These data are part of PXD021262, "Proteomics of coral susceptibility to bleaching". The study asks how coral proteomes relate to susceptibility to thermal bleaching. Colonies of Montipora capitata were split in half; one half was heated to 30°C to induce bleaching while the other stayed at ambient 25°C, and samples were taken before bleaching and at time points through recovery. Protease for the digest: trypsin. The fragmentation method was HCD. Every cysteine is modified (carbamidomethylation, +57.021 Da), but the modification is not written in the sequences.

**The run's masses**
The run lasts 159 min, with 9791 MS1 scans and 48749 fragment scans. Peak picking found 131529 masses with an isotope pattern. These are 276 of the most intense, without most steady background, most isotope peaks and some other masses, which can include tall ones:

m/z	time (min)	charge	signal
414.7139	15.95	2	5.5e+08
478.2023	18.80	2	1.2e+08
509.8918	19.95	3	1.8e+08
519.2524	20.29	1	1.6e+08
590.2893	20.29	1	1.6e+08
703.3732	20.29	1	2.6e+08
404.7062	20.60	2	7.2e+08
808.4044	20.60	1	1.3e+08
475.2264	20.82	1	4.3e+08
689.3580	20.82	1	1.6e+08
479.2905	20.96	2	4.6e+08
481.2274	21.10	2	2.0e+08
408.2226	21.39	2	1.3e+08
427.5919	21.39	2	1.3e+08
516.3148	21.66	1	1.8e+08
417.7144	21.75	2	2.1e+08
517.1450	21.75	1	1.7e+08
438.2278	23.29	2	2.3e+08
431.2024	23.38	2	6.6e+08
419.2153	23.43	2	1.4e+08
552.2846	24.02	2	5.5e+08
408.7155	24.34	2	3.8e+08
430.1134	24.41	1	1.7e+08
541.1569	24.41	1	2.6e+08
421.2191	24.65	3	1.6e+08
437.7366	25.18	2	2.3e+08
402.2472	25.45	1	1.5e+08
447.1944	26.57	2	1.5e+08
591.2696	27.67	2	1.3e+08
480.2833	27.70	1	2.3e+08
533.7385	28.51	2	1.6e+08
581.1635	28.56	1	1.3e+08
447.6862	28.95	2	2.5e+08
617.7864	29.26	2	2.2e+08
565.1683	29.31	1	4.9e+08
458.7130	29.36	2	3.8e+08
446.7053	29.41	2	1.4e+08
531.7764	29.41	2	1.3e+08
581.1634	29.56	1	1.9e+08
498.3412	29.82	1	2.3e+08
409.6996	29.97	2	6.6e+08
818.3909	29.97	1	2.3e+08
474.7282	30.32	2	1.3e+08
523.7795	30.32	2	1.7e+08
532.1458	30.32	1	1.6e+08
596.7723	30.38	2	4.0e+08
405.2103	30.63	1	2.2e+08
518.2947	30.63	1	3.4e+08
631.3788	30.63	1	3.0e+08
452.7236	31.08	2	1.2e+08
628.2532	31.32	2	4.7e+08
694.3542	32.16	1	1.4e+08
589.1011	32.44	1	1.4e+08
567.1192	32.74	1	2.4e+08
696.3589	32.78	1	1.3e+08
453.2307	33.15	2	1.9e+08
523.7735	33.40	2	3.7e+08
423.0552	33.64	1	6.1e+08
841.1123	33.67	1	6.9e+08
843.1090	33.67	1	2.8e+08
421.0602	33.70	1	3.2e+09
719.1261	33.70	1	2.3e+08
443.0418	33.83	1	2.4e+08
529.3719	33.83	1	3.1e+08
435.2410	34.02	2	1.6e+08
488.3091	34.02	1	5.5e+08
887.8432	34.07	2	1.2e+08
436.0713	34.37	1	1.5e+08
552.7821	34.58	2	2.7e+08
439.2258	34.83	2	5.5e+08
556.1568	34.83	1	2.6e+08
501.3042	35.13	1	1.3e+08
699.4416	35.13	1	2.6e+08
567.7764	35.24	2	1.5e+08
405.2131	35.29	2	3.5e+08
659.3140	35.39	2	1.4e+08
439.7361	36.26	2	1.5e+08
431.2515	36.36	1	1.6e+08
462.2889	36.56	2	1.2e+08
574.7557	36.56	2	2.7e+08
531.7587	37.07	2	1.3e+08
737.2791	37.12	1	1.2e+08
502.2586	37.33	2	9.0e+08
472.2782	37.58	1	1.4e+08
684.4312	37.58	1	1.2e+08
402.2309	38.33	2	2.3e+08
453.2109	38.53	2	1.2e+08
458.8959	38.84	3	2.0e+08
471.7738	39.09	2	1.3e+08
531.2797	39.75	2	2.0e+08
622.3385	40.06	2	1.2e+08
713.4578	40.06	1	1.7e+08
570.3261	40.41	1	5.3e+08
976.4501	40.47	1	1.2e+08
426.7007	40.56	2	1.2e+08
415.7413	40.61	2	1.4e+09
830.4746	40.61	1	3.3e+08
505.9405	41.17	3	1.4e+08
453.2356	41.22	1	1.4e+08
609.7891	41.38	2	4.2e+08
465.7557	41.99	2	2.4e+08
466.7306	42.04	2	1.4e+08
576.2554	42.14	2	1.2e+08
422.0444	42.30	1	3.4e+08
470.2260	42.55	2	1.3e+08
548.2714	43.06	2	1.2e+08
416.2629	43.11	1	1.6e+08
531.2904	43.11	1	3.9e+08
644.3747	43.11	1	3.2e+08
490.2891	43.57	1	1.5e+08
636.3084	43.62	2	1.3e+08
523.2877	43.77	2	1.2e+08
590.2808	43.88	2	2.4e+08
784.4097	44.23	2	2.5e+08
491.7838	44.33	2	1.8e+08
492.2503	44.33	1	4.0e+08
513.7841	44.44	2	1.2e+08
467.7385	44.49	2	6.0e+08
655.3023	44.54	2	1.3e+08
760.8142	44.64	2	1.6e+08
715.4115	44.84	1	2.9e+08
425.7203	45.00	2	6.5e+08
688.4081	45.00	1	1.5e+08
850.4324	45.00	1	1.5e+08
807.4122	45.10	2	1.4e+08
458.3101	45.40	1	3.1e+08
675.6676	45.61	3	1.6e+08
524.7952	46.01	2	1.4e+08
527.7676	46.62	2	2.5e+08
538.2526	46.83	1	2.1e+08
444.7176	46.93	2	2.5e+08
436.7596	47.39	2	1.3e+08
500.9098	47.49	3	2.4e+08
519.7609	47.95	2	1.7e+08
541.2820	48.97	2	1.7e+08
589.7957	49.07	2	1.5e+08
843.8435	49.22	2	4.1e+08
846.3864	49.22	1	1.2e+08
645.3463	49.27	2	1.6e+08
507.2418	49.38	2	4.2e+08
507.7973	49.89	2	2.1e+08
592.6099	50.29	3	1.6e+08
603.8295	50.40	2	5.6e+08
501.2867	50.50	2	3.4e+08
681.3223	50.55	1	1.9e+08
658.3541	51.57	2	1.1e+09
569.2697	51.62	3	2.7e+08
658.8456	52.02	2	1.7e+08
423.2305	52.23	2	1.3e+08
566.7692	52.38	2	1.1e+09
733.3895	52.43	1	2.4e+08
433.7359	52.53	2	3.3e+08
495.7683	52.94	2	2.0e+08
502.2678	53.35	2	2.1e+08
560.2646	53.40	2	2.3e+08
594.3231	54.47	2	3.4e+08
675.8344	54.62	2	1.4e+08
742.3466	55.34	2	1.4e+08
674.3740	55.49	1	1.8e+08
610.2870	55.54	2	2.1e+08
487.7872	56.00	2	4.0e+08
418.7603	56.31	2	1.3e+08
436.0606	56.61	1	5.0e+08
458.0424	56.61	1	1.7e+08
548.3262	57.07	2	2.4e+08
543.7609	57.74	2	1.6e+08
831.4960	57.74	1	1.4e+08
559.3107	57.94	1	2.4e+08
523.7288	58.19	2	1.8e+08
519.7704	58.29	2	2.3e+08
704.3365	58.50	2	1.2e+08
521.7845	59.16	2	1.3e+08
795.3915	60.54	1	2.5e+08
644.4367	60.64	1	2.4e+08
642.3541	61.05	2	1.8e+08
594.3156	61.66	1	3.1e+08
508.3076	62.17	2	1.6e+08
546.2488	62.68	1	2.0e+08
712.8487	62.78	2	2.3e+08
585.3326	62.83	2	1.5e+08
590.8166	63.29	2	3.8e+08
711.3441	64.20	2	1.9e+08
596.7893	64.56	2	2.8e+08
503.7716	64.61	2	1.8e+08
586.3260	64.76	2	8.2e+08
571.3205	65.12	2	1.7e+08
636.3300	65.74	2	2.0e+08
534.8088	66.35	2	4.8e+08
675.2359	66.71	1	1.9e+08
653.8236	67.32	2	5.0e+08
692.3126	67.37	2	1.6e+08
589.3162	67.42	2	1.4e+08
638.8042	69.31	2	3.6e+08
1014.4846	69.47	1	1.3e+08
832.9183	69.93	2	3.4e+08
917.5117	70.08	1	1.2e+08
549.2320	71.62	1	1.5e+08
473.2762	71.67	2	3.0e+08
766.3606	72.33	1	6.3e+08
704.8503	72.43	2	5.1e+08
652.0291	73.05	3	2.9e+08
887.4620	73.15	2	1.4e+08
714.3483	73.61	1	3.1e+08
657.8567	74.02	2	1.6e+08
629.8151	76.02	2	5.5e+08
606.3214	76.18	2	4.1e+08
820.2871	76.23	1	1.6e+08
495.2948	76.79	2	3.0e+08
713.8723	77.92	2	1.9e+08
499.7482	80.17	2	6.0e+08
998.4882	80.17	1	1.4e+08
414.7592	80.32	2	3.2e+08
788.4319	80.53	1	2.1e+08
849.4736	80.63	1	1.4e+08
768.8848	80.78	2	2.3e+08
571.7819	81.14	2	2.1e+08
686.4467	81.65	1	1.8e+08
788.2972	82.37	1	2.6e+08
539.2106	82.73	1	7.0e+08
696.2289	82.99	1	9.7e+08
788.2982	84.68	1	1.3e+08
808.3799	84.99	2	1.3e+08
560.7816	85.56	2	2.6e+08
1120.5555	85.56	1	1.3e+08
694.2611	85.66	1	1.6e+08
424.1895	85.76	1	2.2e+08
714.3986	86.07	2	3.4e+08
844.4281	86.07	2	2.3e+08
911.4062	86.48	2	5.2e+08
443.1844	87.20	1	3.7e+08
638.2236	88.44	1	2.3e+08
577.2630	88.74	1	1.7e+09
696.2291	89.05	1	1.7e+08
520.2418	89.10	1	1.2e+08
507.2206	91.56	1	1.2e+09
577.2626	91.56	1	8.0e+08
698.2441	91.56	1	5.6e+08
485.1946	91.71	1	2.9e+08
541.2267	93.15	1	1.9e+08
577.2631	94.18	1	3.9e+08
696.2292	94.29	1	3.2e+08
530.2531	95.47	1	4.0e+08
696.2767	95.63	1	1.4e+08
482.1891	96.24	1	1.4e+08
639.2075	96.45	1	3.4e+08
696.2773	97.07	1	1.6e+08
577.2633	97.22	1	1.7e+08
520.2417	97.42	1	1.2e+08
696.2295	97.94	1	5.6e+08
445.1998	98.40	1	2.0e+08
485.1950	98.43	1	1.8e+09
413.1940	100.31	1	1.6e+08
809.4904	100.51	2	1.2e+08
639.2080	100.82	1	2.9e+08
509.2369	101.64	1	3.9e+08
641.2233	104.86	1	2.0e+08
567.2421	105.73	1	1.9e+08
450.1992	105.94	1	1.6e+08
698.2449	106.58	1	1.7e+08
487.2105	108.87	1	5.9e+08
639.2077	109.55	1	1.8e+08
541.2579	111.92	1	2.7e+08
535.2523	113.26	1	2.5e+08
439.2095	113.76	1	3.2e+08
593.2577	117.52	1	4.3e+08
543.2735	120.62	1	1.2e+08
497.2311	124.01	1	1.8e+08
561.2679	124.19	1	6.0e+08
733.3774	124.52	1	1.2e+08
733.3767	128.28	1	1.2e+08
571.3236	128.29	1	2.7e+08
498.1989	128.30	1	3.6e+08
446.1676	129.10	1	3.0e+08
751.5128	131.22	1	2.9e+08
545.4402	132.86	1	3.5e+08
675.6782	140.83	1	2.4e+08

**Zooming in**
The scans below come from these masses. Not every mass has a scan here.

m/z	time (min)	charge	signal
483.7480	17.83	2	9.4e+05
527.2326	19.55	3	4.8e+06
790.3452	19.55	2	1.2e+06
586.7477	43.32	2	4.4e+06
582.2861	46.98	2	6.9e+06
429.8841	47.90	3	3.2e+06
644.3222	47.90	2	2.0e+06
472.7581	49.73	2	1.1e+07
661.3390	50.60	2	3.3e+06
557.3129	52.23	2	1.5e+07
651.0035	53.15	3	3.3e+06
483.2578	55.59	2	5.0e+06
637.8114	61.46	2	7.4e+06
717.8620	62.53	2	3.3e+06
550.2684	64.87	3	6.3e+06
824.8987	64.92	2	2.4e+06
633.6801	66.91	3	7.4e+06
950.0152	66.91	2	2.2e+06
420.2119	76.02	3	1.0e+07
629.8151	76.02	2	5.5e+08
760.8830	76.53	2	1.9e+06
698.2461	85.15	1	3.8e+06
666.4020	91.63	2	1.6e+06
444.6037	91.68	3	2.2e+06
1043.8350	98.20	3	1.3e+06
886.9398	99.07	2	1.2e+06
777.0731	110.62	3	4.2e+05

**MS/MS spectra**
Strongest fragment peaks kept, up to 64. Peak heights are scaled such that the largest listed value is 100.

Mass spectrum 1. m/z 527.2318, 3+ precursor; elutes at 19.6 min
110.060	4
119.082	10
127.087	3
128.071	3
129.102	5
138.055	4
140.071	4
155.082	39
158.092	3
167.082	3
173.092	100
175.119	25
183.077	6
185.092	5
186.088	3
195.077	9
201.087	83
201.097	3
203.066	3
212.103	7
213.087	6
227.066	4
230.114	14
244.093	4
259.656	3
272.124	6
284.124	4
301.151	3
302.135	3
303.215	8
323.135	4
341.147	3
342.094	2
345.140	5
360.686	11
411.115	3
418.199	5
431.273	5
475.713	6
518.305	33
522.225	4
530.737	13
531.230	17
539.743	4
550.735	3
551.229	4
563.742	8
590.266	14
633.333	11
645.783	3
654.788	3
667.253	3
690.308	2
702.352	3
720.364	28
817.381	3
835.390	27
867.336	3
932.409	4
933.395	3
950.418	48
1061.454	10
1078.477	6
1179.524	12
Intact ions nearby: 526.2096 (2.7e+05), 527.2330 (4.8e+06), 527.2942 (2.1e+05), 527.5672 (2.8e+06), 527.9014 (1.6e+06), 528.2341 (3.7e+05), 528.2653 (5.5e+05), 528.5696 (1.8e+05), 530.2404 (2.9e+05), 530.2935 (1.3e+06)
Peptide call: AEAETQDDSDSQKR (probable, 90%)
Annotation: 173.092 = a2, 201.087 = b2, 950.418 = y8, 518.305 = y4, 720.364 = y6, 835.390 = y7, 175.119 = y1, 531.230 = y9-NH3²⁺, 230.114 = TQ internal, 590.266 = y10²⁺, 530.737 = y9-H2O²⁺, 1179.524 = y10, 360.686 = y6²⁺, 633.333 = y5, 1061.454 = y9-NH3, 303.215 = y2, 212.103 = TQ-H2O internal, 183.077 = b2-H2O, 1078.477 = y9, 272.124 = b3, 475.713 = y8²⁺, 431.273 = y3, 418.199 = y7²⁺, 345.140 = TQD internal, 932.409 = y8-H2O, 284.124 = AET-H2O internal, 244.093 = QD internal, 539.743 = y9²⁺, 817.381 = y7-H2O, 654.788 = y11²⁺, 933.395 = y8-NH3, 645.783 = y11-H2O²⁺, 259.656 = y4²⁺, 158.092 = y1-NH3, 702.352 = y6-H2O, 203.066 = DS internal, 302.135 = AET internal, 690.308 = y12²⁺

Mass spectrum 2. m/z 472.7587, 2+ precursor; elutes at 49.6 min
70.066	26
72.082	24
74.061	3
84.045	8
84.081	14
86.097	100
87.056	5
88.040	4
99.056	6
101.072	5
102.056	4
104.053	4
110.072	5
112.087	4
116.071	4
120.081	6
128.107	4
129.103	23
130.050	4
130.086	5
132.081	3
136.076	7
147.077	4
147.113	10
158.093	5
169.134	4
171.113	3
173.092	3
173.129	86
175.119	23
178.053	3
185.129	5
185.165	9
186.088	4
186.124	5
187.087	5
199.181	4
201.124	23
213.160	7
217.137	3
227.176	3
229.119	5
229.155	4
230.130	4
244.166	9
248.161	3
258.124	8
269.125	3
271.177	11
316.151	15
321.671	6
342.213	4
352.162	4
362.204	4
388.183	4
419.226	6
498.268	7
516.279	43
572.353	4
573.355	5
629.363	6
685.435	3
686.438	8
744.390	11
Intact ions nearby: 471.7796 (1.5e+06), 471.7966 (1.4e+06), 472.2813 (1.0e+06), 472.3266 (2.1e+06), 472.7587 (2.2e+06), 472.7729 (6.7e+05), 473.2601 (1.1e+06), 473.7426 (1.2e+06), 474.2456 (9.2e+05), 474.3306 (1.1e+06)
Peptide call: SIDLPGGGTK (secure, 99%)
Annotation: 86.097 = imm. L/I, 173.129 = a2, 516.279 = y6, 70.066 = imm. P, 201.124 = b2, 129.103 = y1-H2O, 316.151 = b3, 84.081 = imm. K-NH3, 744.390 = y8, 147.113 = y1, 498.268 = y6-H2O, 419.226 = y5, 629.363 = y7, 130.086 = y1-NH3, 229.119 = ID internal, 88.040 = imm. D, 362.204 = y4, 269.125 = PGGG internal, 74.061 = imm. T, 248.161 = y2

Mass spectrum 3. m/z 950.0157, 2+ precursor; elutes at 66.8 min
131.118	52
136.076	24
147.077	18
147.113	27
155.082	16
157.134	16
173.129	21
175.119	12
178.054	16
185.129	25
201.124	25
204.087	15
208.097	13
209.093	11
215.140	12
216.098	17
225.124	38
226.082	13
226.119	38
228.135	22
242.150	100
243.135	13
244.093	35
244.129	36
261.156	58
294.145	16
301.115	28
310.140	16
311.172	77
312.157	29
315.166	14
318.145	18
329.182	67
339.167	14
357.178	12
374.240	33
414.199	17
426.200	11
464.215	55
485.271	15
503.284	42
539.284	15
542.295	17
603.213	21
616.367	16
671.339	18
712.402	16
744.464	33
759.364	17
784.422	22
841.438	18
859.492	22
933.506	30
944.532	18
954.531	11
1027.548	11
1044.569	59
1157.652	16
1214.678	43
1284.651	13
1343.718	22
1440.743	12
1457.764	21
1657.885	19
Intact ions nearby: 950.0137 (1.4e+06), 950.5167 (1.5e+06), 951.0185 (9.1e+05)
Peptide call: LQSLNEGLGQDKIELNK (secure, 99%)
Annotation: 242.150 = b2, 311.172 = b3-H2O, 329.182 = b3, 1044.569 = y9, 261.156 = y2, 1214.678 = y11, 503.284 = y4, 225.124 = b2-NH3, 244.129 = y2-NH3, 244.093 = NE internal, 744.464 = y6, 374.240 = y3, 312.157 = b3-NH3, 301.115 = NEG internal, 147.113 = y1, 201.124 = SL internal, 1343.718 = y12, 859.492 = y7, 228.135 = LN internal, 1457.764 = y13, 173.129 = SL-CO internal, 1657.885 = y15, 216.098 = QS internal, 414.199 = LNEG internal, 616.367 = y5, 1157.652 = y10, 485.271 = y4-H2O, 539.284 = b5-NH3, 339.167 = LNE-H2O internal, 315.166 = SLN internal, 243.135 = IE internal, 226.082 = NE-H2O internal, 357.178 = LNE internal, 215.140 = IE-CO internal, 1440.743 = y13-NH3, 1027.548 = y9-NH3

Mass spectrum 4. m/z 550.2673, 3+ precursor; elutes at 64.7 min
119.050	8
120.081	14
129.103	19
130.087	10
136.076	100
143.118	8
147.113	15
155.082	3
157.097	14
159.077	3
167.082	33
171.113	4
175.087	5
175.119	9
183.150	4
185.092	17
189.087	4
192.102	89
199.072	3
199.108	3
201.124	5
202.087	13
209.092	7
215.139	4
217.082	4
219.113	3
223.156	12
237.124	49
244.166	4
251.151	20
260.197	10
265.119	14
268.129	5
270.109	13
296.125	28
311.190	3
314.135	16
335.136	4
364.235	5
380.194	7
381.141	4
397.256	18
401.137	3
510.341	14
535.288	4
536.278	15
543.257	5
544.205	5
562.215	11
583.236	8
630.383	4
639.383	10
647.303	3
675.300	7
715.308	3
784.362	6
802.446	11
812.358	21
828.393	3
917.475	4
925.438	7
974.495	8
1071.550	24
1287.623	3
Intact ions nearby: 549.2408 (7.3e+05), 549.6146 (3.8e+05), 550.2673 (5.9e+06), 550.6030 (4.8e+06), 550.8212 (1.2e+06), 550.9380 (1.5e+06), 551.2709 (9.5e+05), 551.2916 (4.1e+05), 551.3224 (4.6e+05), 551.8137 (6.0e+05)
Peptide call: no reliable match

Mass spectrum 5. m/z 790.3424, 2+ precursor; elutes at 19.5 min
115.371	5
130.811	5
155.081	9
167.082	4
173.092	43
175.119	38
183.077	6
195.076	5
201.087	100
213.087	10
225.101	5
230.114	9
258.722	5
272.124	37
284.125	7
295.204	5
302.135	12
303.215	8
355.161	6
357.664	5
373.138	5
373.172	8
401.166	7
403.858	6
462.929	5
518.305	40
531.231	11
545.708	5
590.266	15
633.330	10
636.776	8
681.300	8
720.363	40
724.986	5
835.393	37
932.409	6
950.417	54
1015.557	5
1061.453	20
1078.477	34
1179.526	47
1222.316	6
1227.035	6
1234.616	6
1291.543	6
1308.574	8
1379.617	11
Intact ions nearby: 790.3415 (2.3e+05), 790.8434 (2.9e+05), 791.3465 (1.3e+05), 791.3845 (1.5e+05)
The same neutral mass as scan 1, at another charge and at about the same time. Recurring here: scan 1's y4, y5, y6, y7, y8, y9, y10 and y10²⁺.
Peptide call: AEAETQDDSDSQKR (probable, 90%)
Annotation: 201.087 = b2, 950.417 = y8, 1179.526 = y10, 173.092 = a2, 720.363 = y6, 518.305 = y4, 175.119 = y1, 835.393 = y7, 272.124 = b3, 1078.477 = y9, 1061.453 = y9-NH3, 590.266 = y10²⁺, 302.135 = AET internal, 1379.617 = y12, 531.231 = y9-NH3²⁺, 633.330 = y5, 230.114 = TQ internal, 1308.574 = y11, 373.172 = a4, 303.215 = y2, 681.300 = y12-H2O²⁺, 284.125 = AET-H2O internal, 401.166 = b4, 1291.543 = y11-NH3, 932.409 = y8-H2O, 183.077 = b2-H2O

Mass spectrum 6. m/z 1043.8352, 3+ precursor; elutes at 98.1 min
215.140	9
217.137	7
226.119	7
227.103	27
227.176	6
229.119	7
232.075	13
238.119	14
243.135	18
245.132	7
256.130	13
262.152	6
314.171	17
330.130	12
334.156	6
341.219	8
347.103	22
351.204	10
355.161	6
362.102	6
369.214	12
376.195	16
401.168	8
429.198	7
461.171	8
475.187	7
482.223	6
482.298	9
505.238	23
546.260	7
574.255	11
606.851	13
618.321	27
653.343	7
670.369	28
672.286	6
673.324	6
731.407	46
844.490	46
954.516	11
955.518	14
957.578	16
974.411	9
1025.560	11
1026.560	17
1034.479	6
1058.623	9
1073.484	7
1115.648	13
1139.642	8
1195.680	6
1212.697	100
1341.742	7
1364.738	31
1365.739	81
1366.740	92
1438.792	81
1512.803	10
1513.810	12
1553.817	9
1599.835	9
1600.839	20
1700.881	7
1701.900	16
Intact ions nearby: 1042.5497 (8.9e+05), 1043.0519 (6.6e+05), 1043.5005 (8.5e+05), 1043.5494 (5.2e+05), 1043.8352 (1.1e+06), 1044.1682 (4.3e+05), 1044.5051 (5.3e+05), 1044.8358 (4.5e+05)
Peptide call: LMN[Deamidated]DVVGEEVEAACADPEPGTVILLENSR via the M+1 peak (probable, 90%)
Annotation: 731.407 = y6, 844.490 = y7, 618.321 = y5, 505.238 = y4, 376.195 = y3, 574.255 = b5, 475.187 = b4, 245.132 = b2, 217.137 = a2, 546.260 = a5, 262.152 = y2, 673.324 = b6

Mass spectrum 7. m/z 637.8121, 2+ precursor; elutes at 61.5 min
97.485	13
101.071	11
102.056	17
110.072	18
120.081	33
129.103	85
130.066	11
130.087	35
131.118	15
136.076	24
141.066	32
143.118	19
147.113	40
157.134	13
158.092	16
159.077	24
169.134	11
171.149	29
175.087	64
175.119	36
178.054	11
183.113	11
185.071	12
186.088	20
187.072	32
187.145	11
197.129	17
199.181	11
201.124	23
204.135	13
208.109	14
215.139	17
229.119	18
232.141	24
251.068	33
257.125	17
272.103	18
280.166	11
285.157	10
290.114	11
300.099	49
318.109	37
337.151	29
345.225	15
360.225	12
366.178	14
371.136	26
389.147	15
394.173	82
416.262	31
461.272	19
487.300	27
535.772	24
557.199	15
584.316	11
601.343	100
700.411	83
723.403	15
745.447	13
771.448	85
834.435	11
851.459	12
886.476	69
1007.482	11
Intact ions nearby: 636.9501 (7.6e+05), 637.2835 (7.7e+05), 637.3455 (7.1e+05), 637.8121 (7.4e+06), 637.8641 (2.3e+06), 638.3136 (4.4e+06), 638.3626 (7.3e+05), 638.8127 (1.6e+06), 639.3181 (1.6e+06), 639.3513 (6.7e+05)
Peptide call: ADW[Oxidation]DAVNAAIGR (probable, 90%)
Annotation: 601.343 = y6, 771.448 = y8, 700.411 = y7, 886.476 = y9, 175.119 = y1, 187.072 = b2, 416.262 = y4, 487.300 = y5, 371.136 = b3-H2O, 535.772 = y10-H2O²⁺, 232.141 = y2, 159.077 = a2, 257.125 = NAA internal, 158.092 = y1-NH3, 389.147 = b3, 557.199 = b5-H2O, 345.225 = y3, 584.316 = y6-NH3, 285.157 = AVN internal

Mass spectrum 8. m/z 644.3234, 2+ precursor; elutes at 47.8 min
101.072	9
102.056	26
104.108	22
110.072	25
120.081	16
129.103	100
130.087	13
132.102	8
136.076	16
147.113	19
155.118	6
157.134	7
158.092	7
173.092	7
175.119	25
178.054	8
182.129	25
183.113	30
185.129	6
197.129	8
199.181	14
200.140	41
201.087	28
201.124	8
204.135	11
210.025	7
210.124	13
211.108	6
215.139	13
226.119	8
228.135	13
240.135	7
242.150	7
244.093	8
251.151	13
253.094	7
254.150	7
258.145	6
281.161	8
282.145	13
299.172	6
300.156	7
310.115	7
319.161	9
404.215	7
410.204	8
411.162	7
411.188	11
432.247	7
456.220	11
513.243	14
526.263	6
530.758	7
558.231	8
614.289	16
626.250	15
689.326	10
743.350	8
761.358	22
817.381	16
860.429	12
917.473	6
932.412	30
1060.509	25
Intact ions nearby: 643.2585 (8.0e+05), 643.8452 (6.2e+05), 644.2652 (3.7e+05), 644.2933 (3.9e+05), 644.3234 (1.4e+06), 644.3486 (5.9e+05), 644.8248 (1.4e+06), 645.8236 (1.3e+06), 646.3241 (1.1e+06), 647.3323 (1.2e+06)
Peptide call: QVAEVFTGHDGK (secure, 99%)
Annotation: 129.103 = y1-H2O, 200.140 = a2, 102.056 = imm. E, 110.072 = imm. H, 1060.509 = y10, 761.358 = y7, 147.113 = y1, 120.081 = imm. F, 614.289 = y6, 513.243 = y5, 210.124 = b2-H2O, 228.135 = b2, 130.087 = y1-NH3, 282.145 = b3-NH3, 860.429 = y8, 456.220 = y4, 204.135 = y2, 411.188 = b4-NH3, 319.161 = y3, 101.072 = a1, 281.161 = b3-H2O, 410.204 = b4-H2O, 743.350 = y7-H2O, 411.162 = TGHD internal, 300.156 = VAE internal, 310.115 = GHD internal, 530.758 = y10²⁺, 211.108 = b2-NH3, 299.172 = b3

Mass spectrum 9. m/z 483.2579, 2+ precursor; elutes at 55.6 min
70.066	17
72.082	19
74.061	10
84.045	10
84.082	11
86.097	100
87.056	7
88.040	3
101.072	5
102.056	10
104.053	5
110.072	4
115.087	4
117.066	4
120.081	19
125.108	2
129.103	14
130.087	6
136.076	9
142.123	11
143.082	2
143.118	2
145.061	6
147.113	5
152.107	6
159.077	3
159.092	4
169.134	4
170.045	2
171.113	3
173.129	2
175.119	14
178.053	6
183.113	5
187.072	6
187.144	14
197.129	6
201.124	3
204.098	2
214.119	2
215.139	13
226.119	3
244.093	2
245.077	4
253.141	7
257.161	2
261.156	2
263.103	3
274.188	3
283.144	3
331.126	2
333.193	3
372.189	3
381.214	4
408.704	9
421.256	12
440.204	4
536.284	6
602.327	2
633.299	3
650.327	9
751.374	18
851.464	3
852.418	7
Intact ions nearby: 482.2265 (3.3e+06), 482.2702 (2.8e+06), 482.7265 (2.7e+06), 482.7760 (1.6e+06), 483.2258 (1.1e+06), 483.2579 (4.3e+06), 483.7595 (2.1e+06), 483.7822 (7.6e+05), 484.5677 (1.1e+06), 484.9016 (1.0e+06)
Peptide call: LTTNDFVR (secure, 99%)
Annotation: 86.097 = imm. L/I, 72.082 = imm. V, 120.081 = imm. F, 751.374 = y6, 187.144 = a2, 175.119 = y1, 215.139 = b2, 421.256 = y3, 74.061 = imm. T, 650.327 = y5, 87.056 = imm. N, 852.418 = y7, 197.129 = b2-H2O, 536.284 = y4, 274.188 = y2, 88.040 = imm. D, 263.103 = DF internal, 633.299 = y5-NH3, 331.126 = TND internal, 257.161 = y2-NH3

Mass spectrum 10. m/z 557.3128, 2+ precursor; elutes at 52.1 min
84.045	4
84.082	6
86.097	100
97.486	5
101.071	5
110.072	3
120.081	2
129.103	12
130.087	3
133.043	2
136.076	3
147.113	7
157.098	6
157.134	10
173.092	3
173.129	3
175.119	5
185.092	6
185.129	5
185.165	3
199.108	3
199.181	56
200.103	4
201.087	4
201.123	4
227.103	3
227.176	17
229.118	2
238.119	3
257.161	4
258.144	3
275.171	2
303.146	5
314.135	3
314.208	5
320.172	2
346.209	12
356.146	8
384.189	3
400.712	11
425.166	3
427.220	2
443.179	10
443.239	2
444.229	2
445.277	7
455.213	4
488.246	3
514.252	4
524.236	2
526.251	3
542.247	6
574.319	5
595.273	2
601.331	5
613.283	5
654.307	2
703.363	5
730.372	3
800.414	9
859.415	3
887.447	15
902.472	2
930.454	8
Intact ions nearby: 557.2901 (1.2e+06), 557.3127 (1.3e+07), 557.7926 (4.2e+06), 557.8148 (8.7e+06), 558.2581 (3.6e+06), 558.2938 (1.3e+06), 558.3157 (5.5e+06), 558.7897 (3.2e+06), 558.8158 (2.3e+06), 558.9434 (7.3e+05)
Peptide call: no peptide assigned

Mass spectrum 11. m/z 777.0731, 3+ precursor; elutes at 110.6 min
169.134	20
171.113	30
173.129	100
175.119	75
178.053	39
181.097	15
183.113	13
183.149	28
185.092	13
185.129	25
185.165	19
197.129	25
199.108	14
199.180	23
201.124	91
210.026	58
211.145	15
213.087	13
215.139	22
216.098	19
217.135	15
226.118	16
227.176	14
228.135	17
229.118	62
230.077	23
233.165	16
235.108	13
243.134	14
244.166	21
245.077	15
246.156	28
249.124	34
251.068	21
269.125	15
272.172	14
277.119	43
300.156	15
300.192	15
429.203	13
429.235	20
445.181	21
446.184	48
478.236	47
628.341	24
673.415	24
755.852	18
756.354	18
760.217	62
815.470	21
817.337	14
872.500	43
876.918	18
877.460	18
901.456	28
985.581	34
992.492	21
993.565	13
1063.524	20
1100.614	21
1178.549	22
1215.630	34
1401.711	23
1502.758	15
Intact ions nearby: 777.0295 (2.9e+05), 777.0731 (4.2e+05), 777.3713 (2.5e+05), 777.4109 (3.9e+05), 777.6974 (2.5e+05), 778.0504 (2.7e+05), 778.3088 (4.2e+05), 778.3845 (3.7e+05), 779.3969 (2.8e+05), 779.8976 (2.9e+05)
Peptide call: TVVEVPTTTWDDIGGLENVKR (secure, 99%)
Annotation: 173.129 = a2, 201.124 = b2, 175.119 = y1, 872.500 = y8, 1215.630 = y11, 985.581 = y9, 901.456 = y16²⁺, 628.341 = y5-NH3, 1401.711 = y12, 1100.614 = y10, 815.470 = y7, 429.235 = b4, 228.135 = IGG internal, 300.156 = PTT internal, 1502.758 = y13, 300.192 = b3, 183.113 = b2-H2O

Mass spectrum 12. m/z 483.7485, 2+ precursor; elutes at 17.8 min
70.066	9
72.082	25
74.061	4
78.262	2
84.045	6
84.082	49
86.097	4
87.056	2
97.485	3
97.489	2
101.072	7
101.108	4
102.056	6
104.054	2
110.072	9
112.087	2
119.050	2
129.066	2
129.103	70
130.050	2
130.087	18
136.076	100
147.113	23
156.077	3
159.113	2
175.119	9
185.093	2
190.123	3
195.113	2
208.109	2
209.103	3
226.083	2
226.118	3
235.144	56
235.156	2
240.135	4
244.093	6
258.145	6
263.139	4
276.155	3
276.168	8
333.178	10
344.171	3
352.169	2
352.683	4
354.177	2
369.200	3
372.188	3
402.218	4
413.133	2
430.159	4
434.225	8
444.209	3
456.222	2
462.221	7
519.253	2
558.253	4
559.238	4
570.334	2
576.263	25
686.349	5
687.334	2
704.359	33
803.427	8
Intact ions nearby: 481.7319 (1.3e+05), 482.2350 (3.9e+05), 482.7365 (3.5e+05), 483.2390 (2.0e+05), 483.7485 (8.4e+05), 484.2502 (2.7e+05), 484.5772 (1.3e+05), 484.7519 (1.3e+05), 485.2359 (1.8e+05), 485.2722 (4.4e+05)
Peptide call: YVKNEGEK (secure, 99%)
Annotation: 136.076 = imm. Y, 129.103 = y1-H2O, 235.144 = a2, 84.082 = imm. K-NH3, 704.359 = y6, 576.263 = y5, 72.082 = imm. V, 147.113 = y1, 130.087 = y1-NH3, 333.178 = y3, 803.427 = y7, 462.221 = y4, 258.145 = y2-H2O, 84.045 = imm. E-H2O, 244.093 = NE internal, 102.056 = imm. E, 686.349 = y6-H2O, 559.238 = y5-NH3, 101.108 = imm. K, 558.253 = y5-H2O, 402.218 = y7²⁺, 430.159 = NEGE internal, 263.139 = b2, 352.683 = y6²⁺, 444.209 = y4-H2O, 372.188 = KNE internal, 344.171 = y6-NH3²⁺, 276.155 = y2, 687.334 = y6-NH3, 226.083 = NE-H2O internal, 354.177 = KNE-H2O internal, 87.056 = imm. N

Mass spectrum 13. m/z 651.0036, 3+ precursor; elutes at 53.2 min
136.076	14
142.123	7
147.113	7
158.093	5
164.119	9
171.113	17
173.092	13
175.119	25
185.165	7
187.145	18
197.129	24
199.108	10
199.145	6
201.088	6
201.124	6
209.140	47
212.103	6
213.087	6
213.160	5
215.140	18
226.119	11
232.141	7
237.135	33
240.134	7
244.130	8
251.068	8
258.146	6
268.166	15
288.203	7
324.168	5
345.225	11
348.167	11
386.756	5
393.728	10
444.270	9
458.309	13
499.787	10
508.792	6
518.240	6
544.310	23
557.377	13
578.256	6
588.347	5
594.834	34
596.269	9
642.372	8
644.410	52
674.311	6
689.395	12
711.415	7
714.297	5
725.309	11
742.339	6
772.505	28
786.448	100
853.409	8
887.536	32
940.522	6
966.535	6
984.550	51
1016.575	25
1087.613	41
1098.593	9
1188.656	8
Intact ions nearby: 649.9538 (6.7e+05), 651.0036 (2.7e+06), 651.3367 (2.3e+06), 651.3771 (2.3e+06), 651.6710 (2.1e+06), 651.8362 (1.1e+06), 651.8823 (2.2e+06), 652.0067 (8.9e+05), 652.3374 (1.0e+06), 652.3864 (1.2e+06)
Peptide call: HVETEEKNPTPTAQTLR (secure, 99%)
Annotation: 786.448 = y7, 984.550 = y9, 209.140 = a2, 237.135 = b2, 175.119 = y1, 689.395 = y6, 348.167 = b3-H2O, 725.309 = b6, 393.728 = y7²⁺, 1098.593 = y10, 596.269 = b5, 853.409 = b7, 288.203 = y2, 578.256 = b5-H2O, 966.535 = y9-H2O, 158.093 = y1-NH3, 588.347 = y5

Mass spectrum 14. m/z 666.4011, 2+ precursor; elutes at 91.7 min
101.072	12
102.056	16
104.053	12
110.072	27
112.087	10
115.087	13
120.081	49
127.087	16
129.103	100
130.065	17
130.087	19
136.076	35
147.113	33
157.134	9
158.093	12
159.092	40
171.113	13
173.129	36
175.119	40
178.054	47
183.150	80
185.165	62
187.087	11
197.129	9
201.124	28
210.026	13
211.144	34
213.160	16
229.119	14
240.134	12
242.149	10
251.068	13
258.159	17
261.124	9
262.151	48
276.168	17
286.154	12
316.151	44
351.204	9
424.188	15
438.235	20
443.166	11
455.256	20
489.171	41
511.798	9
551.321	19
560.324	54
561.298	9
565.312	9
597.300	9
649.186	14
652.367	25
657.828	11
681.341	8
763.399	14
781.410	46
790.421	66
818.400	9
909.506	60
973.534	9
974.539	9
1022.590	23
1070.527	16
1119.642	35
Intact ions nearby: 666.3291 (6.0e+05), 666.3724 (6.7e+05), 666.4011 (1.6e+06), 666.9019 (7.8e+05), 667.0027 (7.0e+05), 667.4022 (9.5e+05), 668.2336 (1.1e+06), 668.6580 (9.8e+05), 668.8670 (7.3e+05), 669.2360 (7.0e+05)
Peptide call: unknown

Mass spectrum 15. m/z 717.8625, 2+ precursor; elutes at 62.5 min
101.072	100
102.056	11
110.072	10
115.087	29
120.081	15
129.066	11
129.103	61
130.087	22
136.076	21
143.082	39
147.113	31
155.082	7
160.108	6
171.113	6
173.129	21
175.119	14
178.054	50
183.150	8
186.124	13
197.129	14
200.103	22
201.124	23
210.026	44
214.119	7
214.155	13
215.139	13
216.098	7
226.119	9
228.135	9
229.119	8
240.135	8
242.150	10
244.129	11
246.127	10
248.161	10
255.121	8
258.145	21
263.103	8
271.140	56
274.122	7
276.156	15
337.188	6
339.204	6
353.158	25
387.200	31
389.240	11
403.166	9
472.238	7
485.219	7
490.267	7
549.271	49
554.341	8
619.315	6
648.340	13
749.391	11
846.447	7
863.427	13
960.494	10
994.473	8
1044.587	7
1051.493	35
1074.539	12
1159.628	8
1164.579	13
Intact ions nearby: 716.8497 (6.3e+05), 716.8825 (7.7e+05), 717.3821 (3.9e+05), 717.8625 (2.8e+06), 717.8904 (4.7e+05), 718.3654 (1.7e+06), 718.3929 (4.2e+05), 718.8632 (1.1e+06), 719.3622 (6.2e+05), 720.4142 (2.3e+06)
Peptide call: AAQLGMNTVCIEK (secure, 99%)
Annotation: 101.072 = imm. Q, 129.103 = y1-H2O, 271.140 = b3, 549.271 = y4, 143.082 = b2, 1051.493 = y9, 147.113 = y1, 115.087 = a2, 130.087 = y1-NH3, 258.145 = y2-H2O, 276.156 = y2, 863.427 = y7, 1164.579 = y10, 648.340 = y5, 389.240 = y3, 749.391 = y6, 102.056 = imm. E, 403.166 = CIE internal, 994.473 = y8

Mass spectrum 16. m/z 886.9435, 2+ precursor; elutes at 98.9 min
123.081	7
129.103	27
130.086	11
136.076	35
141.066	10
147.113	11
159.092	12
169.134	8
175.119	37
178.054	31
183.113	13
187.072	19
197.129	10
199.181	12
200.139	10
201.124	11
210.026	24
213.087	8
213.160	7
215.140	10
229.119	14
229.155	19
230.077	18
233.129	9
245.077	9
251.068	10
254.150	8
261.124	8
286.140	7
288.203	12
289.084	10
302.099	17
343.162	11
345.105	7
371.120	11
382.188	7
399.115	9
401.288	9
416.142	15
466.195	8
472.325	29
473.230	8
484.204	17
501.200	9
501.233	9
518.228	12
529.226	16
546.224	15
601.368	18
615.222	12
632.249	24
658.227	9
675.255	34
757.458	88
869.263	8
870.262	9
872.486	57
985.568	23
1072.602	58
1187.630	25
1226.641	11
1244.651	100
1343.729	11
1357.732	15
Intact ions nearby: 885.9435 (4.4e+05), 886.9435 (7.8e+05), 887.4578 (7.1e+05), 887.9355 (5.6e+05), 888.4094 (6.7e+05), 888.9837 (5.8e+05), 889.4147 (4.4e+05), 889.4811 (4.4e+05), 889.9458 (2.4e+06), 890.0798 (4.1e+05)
Peptide call: ADDNLGDSLDGVEALIR (secure, 99%)
Annotation: 1244.651 = y12, 757.458 = y7, 1072.602 = y10, 872.486 = y8, 175.119 = y1, 472.325 = y4, 1187.630 = y11, 985.568 = y9, 187.072 = b2, 230.077 = DN internal, 601.368 = y5, 302.099 = b3, 529.226 = b5, 416.142 = b4, 1357.732 = y13, 229.119 = LD internal, 183.113 = SL-H2O internal, 288.203 = y2, 1226.641 = y12-H2O, 201.124 = SL internal, 343.162 = DNL internal, 399.115 = b4-NH3, 401.288 = y3, 501.233 = a5, 345.105 = DDN internal, 286.140 = LGD internal

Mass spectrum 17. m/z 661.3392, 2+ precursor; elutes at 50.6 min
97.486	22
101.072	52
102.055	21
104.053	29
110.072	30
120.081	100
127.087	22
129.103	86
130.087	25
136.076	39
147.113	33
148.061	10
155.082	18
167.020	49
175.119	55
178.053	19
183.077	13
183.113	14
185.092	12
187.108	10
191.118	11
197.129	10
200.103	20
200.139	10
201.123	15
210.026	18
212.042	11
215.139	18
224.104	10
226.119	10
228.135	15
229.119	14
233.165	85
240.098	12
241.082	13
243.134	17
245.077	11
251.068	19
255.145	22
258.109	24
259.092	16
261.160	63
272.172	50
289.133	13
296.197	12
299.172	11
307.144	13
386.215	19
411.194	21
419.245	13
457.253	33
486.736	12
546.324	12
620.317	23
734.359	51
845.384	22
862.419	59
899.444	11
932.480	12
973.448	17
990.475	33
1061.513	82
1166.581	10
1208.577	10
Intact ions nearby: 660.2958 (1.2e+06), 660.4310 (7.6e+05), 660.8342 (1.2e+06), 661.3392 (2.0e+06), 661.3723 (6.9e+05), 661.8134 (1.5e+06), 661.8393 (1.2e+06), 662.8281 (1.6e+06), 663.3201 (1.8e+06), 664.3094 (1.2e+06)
Peptide call: IFAQQNYANPR (secure, 99%)
Annotation: 120.081 = imm. F, 233.165 = a2, 1061.513 = y9, 261.160 = b2, 862.419 = y7, 175.119 = y1, 101.072 = imm. Q, 734.359 = y6, 272.172 = y2, 136.076 = imm. Y, 990.475 = y8, 457.253 = y4, 620.317 = y5, 255.145 = y2-NH3, 845.384 = y7-NH3, 200.103 = AQ internal, 386.215 = y3, 973.448 = y8-NH3, 1208.577 = y10

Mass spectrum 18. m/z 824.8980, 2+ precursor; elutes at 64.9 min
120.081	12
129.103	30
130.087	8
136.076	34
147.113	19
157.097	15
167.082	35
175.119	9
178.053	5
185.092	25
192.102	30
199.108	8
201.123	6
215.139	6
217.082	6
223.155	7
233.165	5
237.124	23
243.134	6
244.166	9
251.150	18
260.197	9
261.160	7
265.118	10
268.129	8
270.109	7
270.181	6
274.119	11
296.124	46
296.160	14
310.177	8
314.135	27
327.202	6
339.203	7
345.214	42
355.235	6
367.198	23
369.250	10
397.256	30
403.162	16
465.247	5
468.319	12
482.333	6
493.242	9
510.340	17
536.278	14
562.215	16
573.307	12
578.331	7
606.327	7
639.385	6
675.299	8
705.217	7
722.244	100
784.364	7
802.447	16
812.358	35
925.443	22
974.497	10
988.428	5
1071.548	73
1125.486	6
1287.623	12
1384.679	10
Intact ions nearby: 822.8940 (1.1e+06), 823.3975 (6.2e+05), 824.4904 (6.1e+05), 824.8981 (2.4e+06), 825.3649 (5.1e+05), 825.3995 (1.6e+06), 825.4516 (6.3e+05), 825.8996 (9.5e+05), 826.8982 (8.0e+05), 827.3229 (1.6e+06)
Peptide call: unknown

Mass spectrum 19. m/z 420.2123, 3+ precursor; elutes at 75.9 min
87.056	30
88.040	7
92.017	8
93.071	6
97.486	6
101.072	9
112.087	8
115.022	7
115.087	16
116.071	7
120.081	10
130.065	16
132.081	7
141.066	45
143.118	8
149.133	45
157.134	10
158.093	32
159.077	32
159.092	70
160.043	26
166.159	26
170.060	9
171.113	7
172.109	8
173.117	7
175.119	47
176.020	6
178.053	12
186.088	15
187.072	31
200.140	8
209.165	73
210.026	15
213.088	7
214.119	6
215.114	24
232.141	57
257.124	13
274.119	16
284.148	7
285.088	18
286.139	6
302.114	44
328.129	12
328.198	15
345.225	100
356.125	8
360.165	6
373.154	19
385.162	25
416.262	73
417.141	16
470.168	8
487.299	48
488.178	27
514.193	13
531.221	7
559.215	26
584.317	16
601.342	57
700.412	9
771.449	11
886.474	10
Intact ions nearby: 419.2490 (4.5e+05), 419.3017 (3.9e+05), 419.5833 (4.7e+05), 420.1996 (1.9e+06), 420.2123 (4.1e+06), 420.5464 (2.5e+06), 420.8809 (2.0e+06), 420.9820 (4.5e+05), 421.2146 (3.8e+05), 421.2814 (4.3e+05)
Against scan 7, the neutral mass is about 15.99 Da lighter. Shared peaks include that scan's y2, y3, y4, y5, y6, y7, y8 and y9. Moved by the same mass: scan 7's b3 to 373.154.
Peptide call: ADWDAVNAAIGR (secure, 99%)
Annotation: 345.225 = y3, 416.262 = y4, 159.092 = imm. W, 232.141 = y2, 601.342 = y6, 487.299 = y5, 175.119 = y1, 302.114 = DW internal, 159.077 = a2, 158.093 = y1-NH3, 187.072 = b2, 87.056 = imm. N, 488.178 = b4, 559.215 = b5, 215.114 = y2-NH3, 373.154 = b3, 584.317 = y6-NH3, 417.141 = DWD internal, 274.119 = DW-CO internal, 186.088 = NA internal, 328.198 = y3-NH3, 257.124 = NAA internal, 771.449 = y8, 886.474 = y9, 700.412 = y7, 470.168 = b4-H2O, 112.087 = imm. R-NH3, 143.118 = AV-CO internal, 171.113 = AV internal, 531.221 = a5, 173.117 = y3²⁺, 88.040 = imm. D, 214.119 = VN internal, 286.139 = DAV internal

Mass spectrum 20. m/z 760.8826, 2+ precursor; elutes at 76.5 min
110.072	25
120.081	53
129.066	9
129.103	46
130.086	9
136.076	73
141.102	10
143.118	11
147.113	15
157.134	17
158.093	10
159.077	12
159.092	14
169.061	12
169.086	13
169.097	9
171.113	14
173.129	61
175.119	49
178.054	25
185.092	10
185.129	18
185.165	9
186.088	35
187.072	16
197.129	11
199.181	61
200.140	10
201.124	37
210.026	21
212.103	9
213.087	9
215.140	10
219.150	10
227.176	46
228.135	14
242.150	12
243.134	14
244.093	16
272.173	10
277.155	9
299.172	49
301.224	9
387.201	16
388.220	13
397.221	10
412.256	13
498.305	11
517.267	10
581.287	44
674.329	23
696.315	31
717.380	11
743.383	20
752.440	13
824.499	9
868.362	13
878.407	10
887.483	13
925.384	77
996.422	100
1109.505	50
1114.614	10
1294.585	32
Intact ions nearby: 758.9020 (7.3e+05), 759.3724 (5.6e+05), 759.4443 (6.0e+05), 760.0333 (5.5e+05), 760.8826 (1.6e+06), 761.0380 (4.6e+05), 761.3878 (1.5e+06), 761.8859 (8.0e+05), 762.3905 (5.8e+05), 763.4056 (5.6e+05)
Peptide call: ILGQLAGGDDCVFR (secure, 99%)
Annotation: 996.422 = y9, 925.384 = y8, 199.181 = a2, 120.081 = imm. F, 1109.505 = y10, 175.119 = y1, 299.172 = LGQ internal, 227.176 = b2, 581.287 = y4, 186.088 = AGG internal, 1294.585 = y12, 696.315 = y5, 412.256 = b4, 868.362 = y7, 242.150 = LAG internal, 158.093 = y1-NH3

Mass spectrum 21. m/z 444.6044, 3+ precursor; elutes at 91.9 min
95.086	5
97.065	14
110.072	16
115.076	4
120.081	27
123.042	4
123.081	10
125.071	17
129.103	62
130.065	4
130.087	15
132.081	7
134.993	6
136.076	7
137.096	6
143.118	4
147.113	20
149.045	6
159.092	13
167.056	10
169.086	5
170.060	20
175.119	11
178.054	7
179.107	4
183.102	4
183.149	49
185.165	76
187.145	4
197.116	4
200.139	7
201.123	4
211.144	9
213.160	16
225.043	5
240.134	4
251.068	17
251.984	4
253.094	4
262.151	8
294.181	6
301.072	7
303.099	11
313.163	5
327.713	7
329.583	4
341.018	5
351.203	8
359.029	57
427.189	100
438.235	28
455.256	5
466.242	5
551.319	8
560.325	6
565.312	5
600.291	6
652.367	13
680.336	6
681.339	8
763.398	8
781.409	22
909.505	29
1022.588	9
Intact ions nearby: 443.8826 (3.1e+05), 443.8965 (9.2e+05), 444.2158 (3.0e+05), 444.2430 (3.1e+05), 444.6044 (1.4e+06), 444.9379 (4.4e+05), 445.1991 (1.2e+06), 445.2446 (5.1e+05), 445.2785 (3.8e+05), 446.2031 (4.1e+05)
Peptide call: unidentified

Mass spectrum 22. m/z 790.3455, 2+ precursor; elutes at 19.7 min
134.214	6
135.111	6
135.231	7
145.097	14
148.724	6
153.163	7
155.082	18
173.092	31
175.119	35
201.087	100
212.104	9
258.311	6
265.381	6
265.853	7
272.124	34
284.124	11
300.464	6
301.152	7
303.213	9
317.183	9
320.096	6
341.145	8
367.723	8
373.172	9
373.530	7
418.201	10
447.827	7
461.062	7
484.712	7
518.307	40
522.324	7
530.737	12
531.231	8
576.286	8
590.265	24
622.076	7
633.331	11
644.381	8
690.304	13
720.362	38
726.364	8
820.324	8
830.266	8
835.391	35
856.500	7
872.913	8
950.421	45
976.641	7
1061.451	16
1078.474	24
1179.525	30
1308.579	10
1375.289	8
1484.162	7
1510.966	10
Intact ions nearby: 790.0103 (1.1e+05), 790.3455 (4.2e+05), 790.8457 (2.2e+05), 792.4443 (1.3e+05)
The same neutral mass as scan 1, in a different charge state and at about the same time. The peaks in common include that scan's y6, y7, y7²⁺, y8, y9, y10, y10²⁺ and y12²⁺.
Peptide call: AEAETQDDSDSQKR (secure, 99%)
Annotation: 201.087 = b2, 950.421 = y8, 518.307 = y4, 720.362 = y6, 175.119 = y1, 835.391 = y7, 272.124 = b3, 173.092 = a2, 1179.525 = y10, 1078.474 = y9, 590.265 = y10²⁺, 1061.451 = y9-NH3, 690.304 = y12²⁺, 530.737 = y9-H2O²⁺, 633.331 = y5, 418.201 = y7²⁺, 1308.579 = y11, 303.213 = y2, 531.231 = y9-NH3²⁺

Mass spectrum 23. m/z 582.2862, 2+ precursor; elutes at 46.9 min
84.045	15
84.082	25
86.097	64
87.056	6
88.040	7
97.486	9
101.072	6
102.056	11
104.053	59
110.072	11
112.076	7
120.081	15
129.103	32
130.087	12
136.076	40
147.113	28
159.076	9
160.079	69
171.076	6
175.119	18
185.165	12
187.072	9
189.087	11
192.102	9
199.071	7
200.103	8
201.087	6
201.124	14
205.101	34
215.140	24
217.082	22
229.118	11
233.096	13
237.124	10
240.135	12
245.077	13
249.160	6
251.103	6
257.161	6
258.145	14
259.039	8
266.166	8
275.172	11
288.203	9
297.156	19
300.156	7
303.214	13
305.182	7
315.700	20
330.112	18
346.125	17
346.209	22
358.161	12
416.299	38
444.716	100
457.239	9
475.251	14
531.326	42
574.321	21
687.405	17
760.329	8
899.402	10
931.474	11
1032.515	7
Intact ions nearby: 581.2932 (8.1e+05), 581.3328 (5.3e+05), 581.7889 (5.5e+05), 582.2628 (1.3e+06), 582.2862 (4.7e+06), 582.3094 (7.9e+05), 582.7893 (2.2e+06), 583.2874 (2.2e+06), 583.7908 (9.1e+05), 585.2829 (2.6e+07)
Peptide call: MTDEIVEAQK (secure, 99%)
Annotation: 86.097 = imm. L/I, 104.053 = imm. M, 205.101 = a2, 129.103 = y1-H2O, 147.113 = y1, 84.082 = imm. K-NH3, 346.209 = y3, 574.321 = y5, 330.112 = b3-H2O, 687.405 = y6, 346.125 = TDE internal, 84.045 = imm. E-H2O, 475.251 = y4, 258.145 = y2-NH3, 233.096 = b2, 130.087 = y1-NH3, 358.161 = DEI internal, 102.056 = imm. E, 275.172 = y2, 931.474 = y8, 457.239 = y4-H2O, 88.040 = imm. D, 1032.515 = y9, 300.156 = VEA internal, 101.072 = imm. Q, 257.161 = y2-H2O

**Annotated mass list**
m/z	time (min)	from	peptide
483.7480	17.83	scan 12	YVKNEGEK
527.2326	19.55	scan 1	AEAETQDDSDSQKR
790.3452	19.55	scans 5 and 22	AEAETQDDSDSQKR
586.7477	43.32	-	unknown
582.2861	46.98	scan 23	MTDEIVEAQK
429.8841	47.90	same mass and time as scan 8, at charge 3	QVAEVFTGHDGK
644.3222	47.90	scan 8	QVAEVFTGHDGK
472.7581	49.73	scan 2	SIDLPGGGTK
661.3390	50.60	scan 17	IFAQQNYANPR
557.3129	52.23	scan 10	unknown
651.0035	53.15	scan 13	HVETEEKNPTPTAQTLR
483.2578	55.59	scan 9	LTTNDFVR
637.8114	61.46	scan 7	ADW[Oxidation]DAVNAAIGR
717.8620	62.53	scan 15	AAQLGMNTVCIEK
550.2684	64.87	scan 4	unknown
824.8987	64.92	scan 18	unknown
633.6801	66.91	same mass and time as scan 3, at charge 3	LQSLNEGLGQDKIELNK
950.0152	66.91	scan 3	LQSLNEGLGQDKIELNK
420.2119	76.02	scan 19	ADWDAVNAAIGR
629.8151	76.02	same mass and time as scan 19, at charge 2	ADWDAVNAAIGR
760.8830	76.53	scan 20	ILGQLAGGDDCVFR
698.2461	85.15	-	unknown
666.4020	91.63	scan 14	unknown
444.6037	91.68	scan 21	unknown
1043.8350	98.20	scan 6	LMN[Deamidated]DVVGEEVEAACADPEPGTVILLENSR via the M+1 peak
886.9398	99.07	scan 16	ADDNLGDSLDGVEALIR
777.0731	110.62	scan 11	TVVEVPTTTWDDIGGLENVKR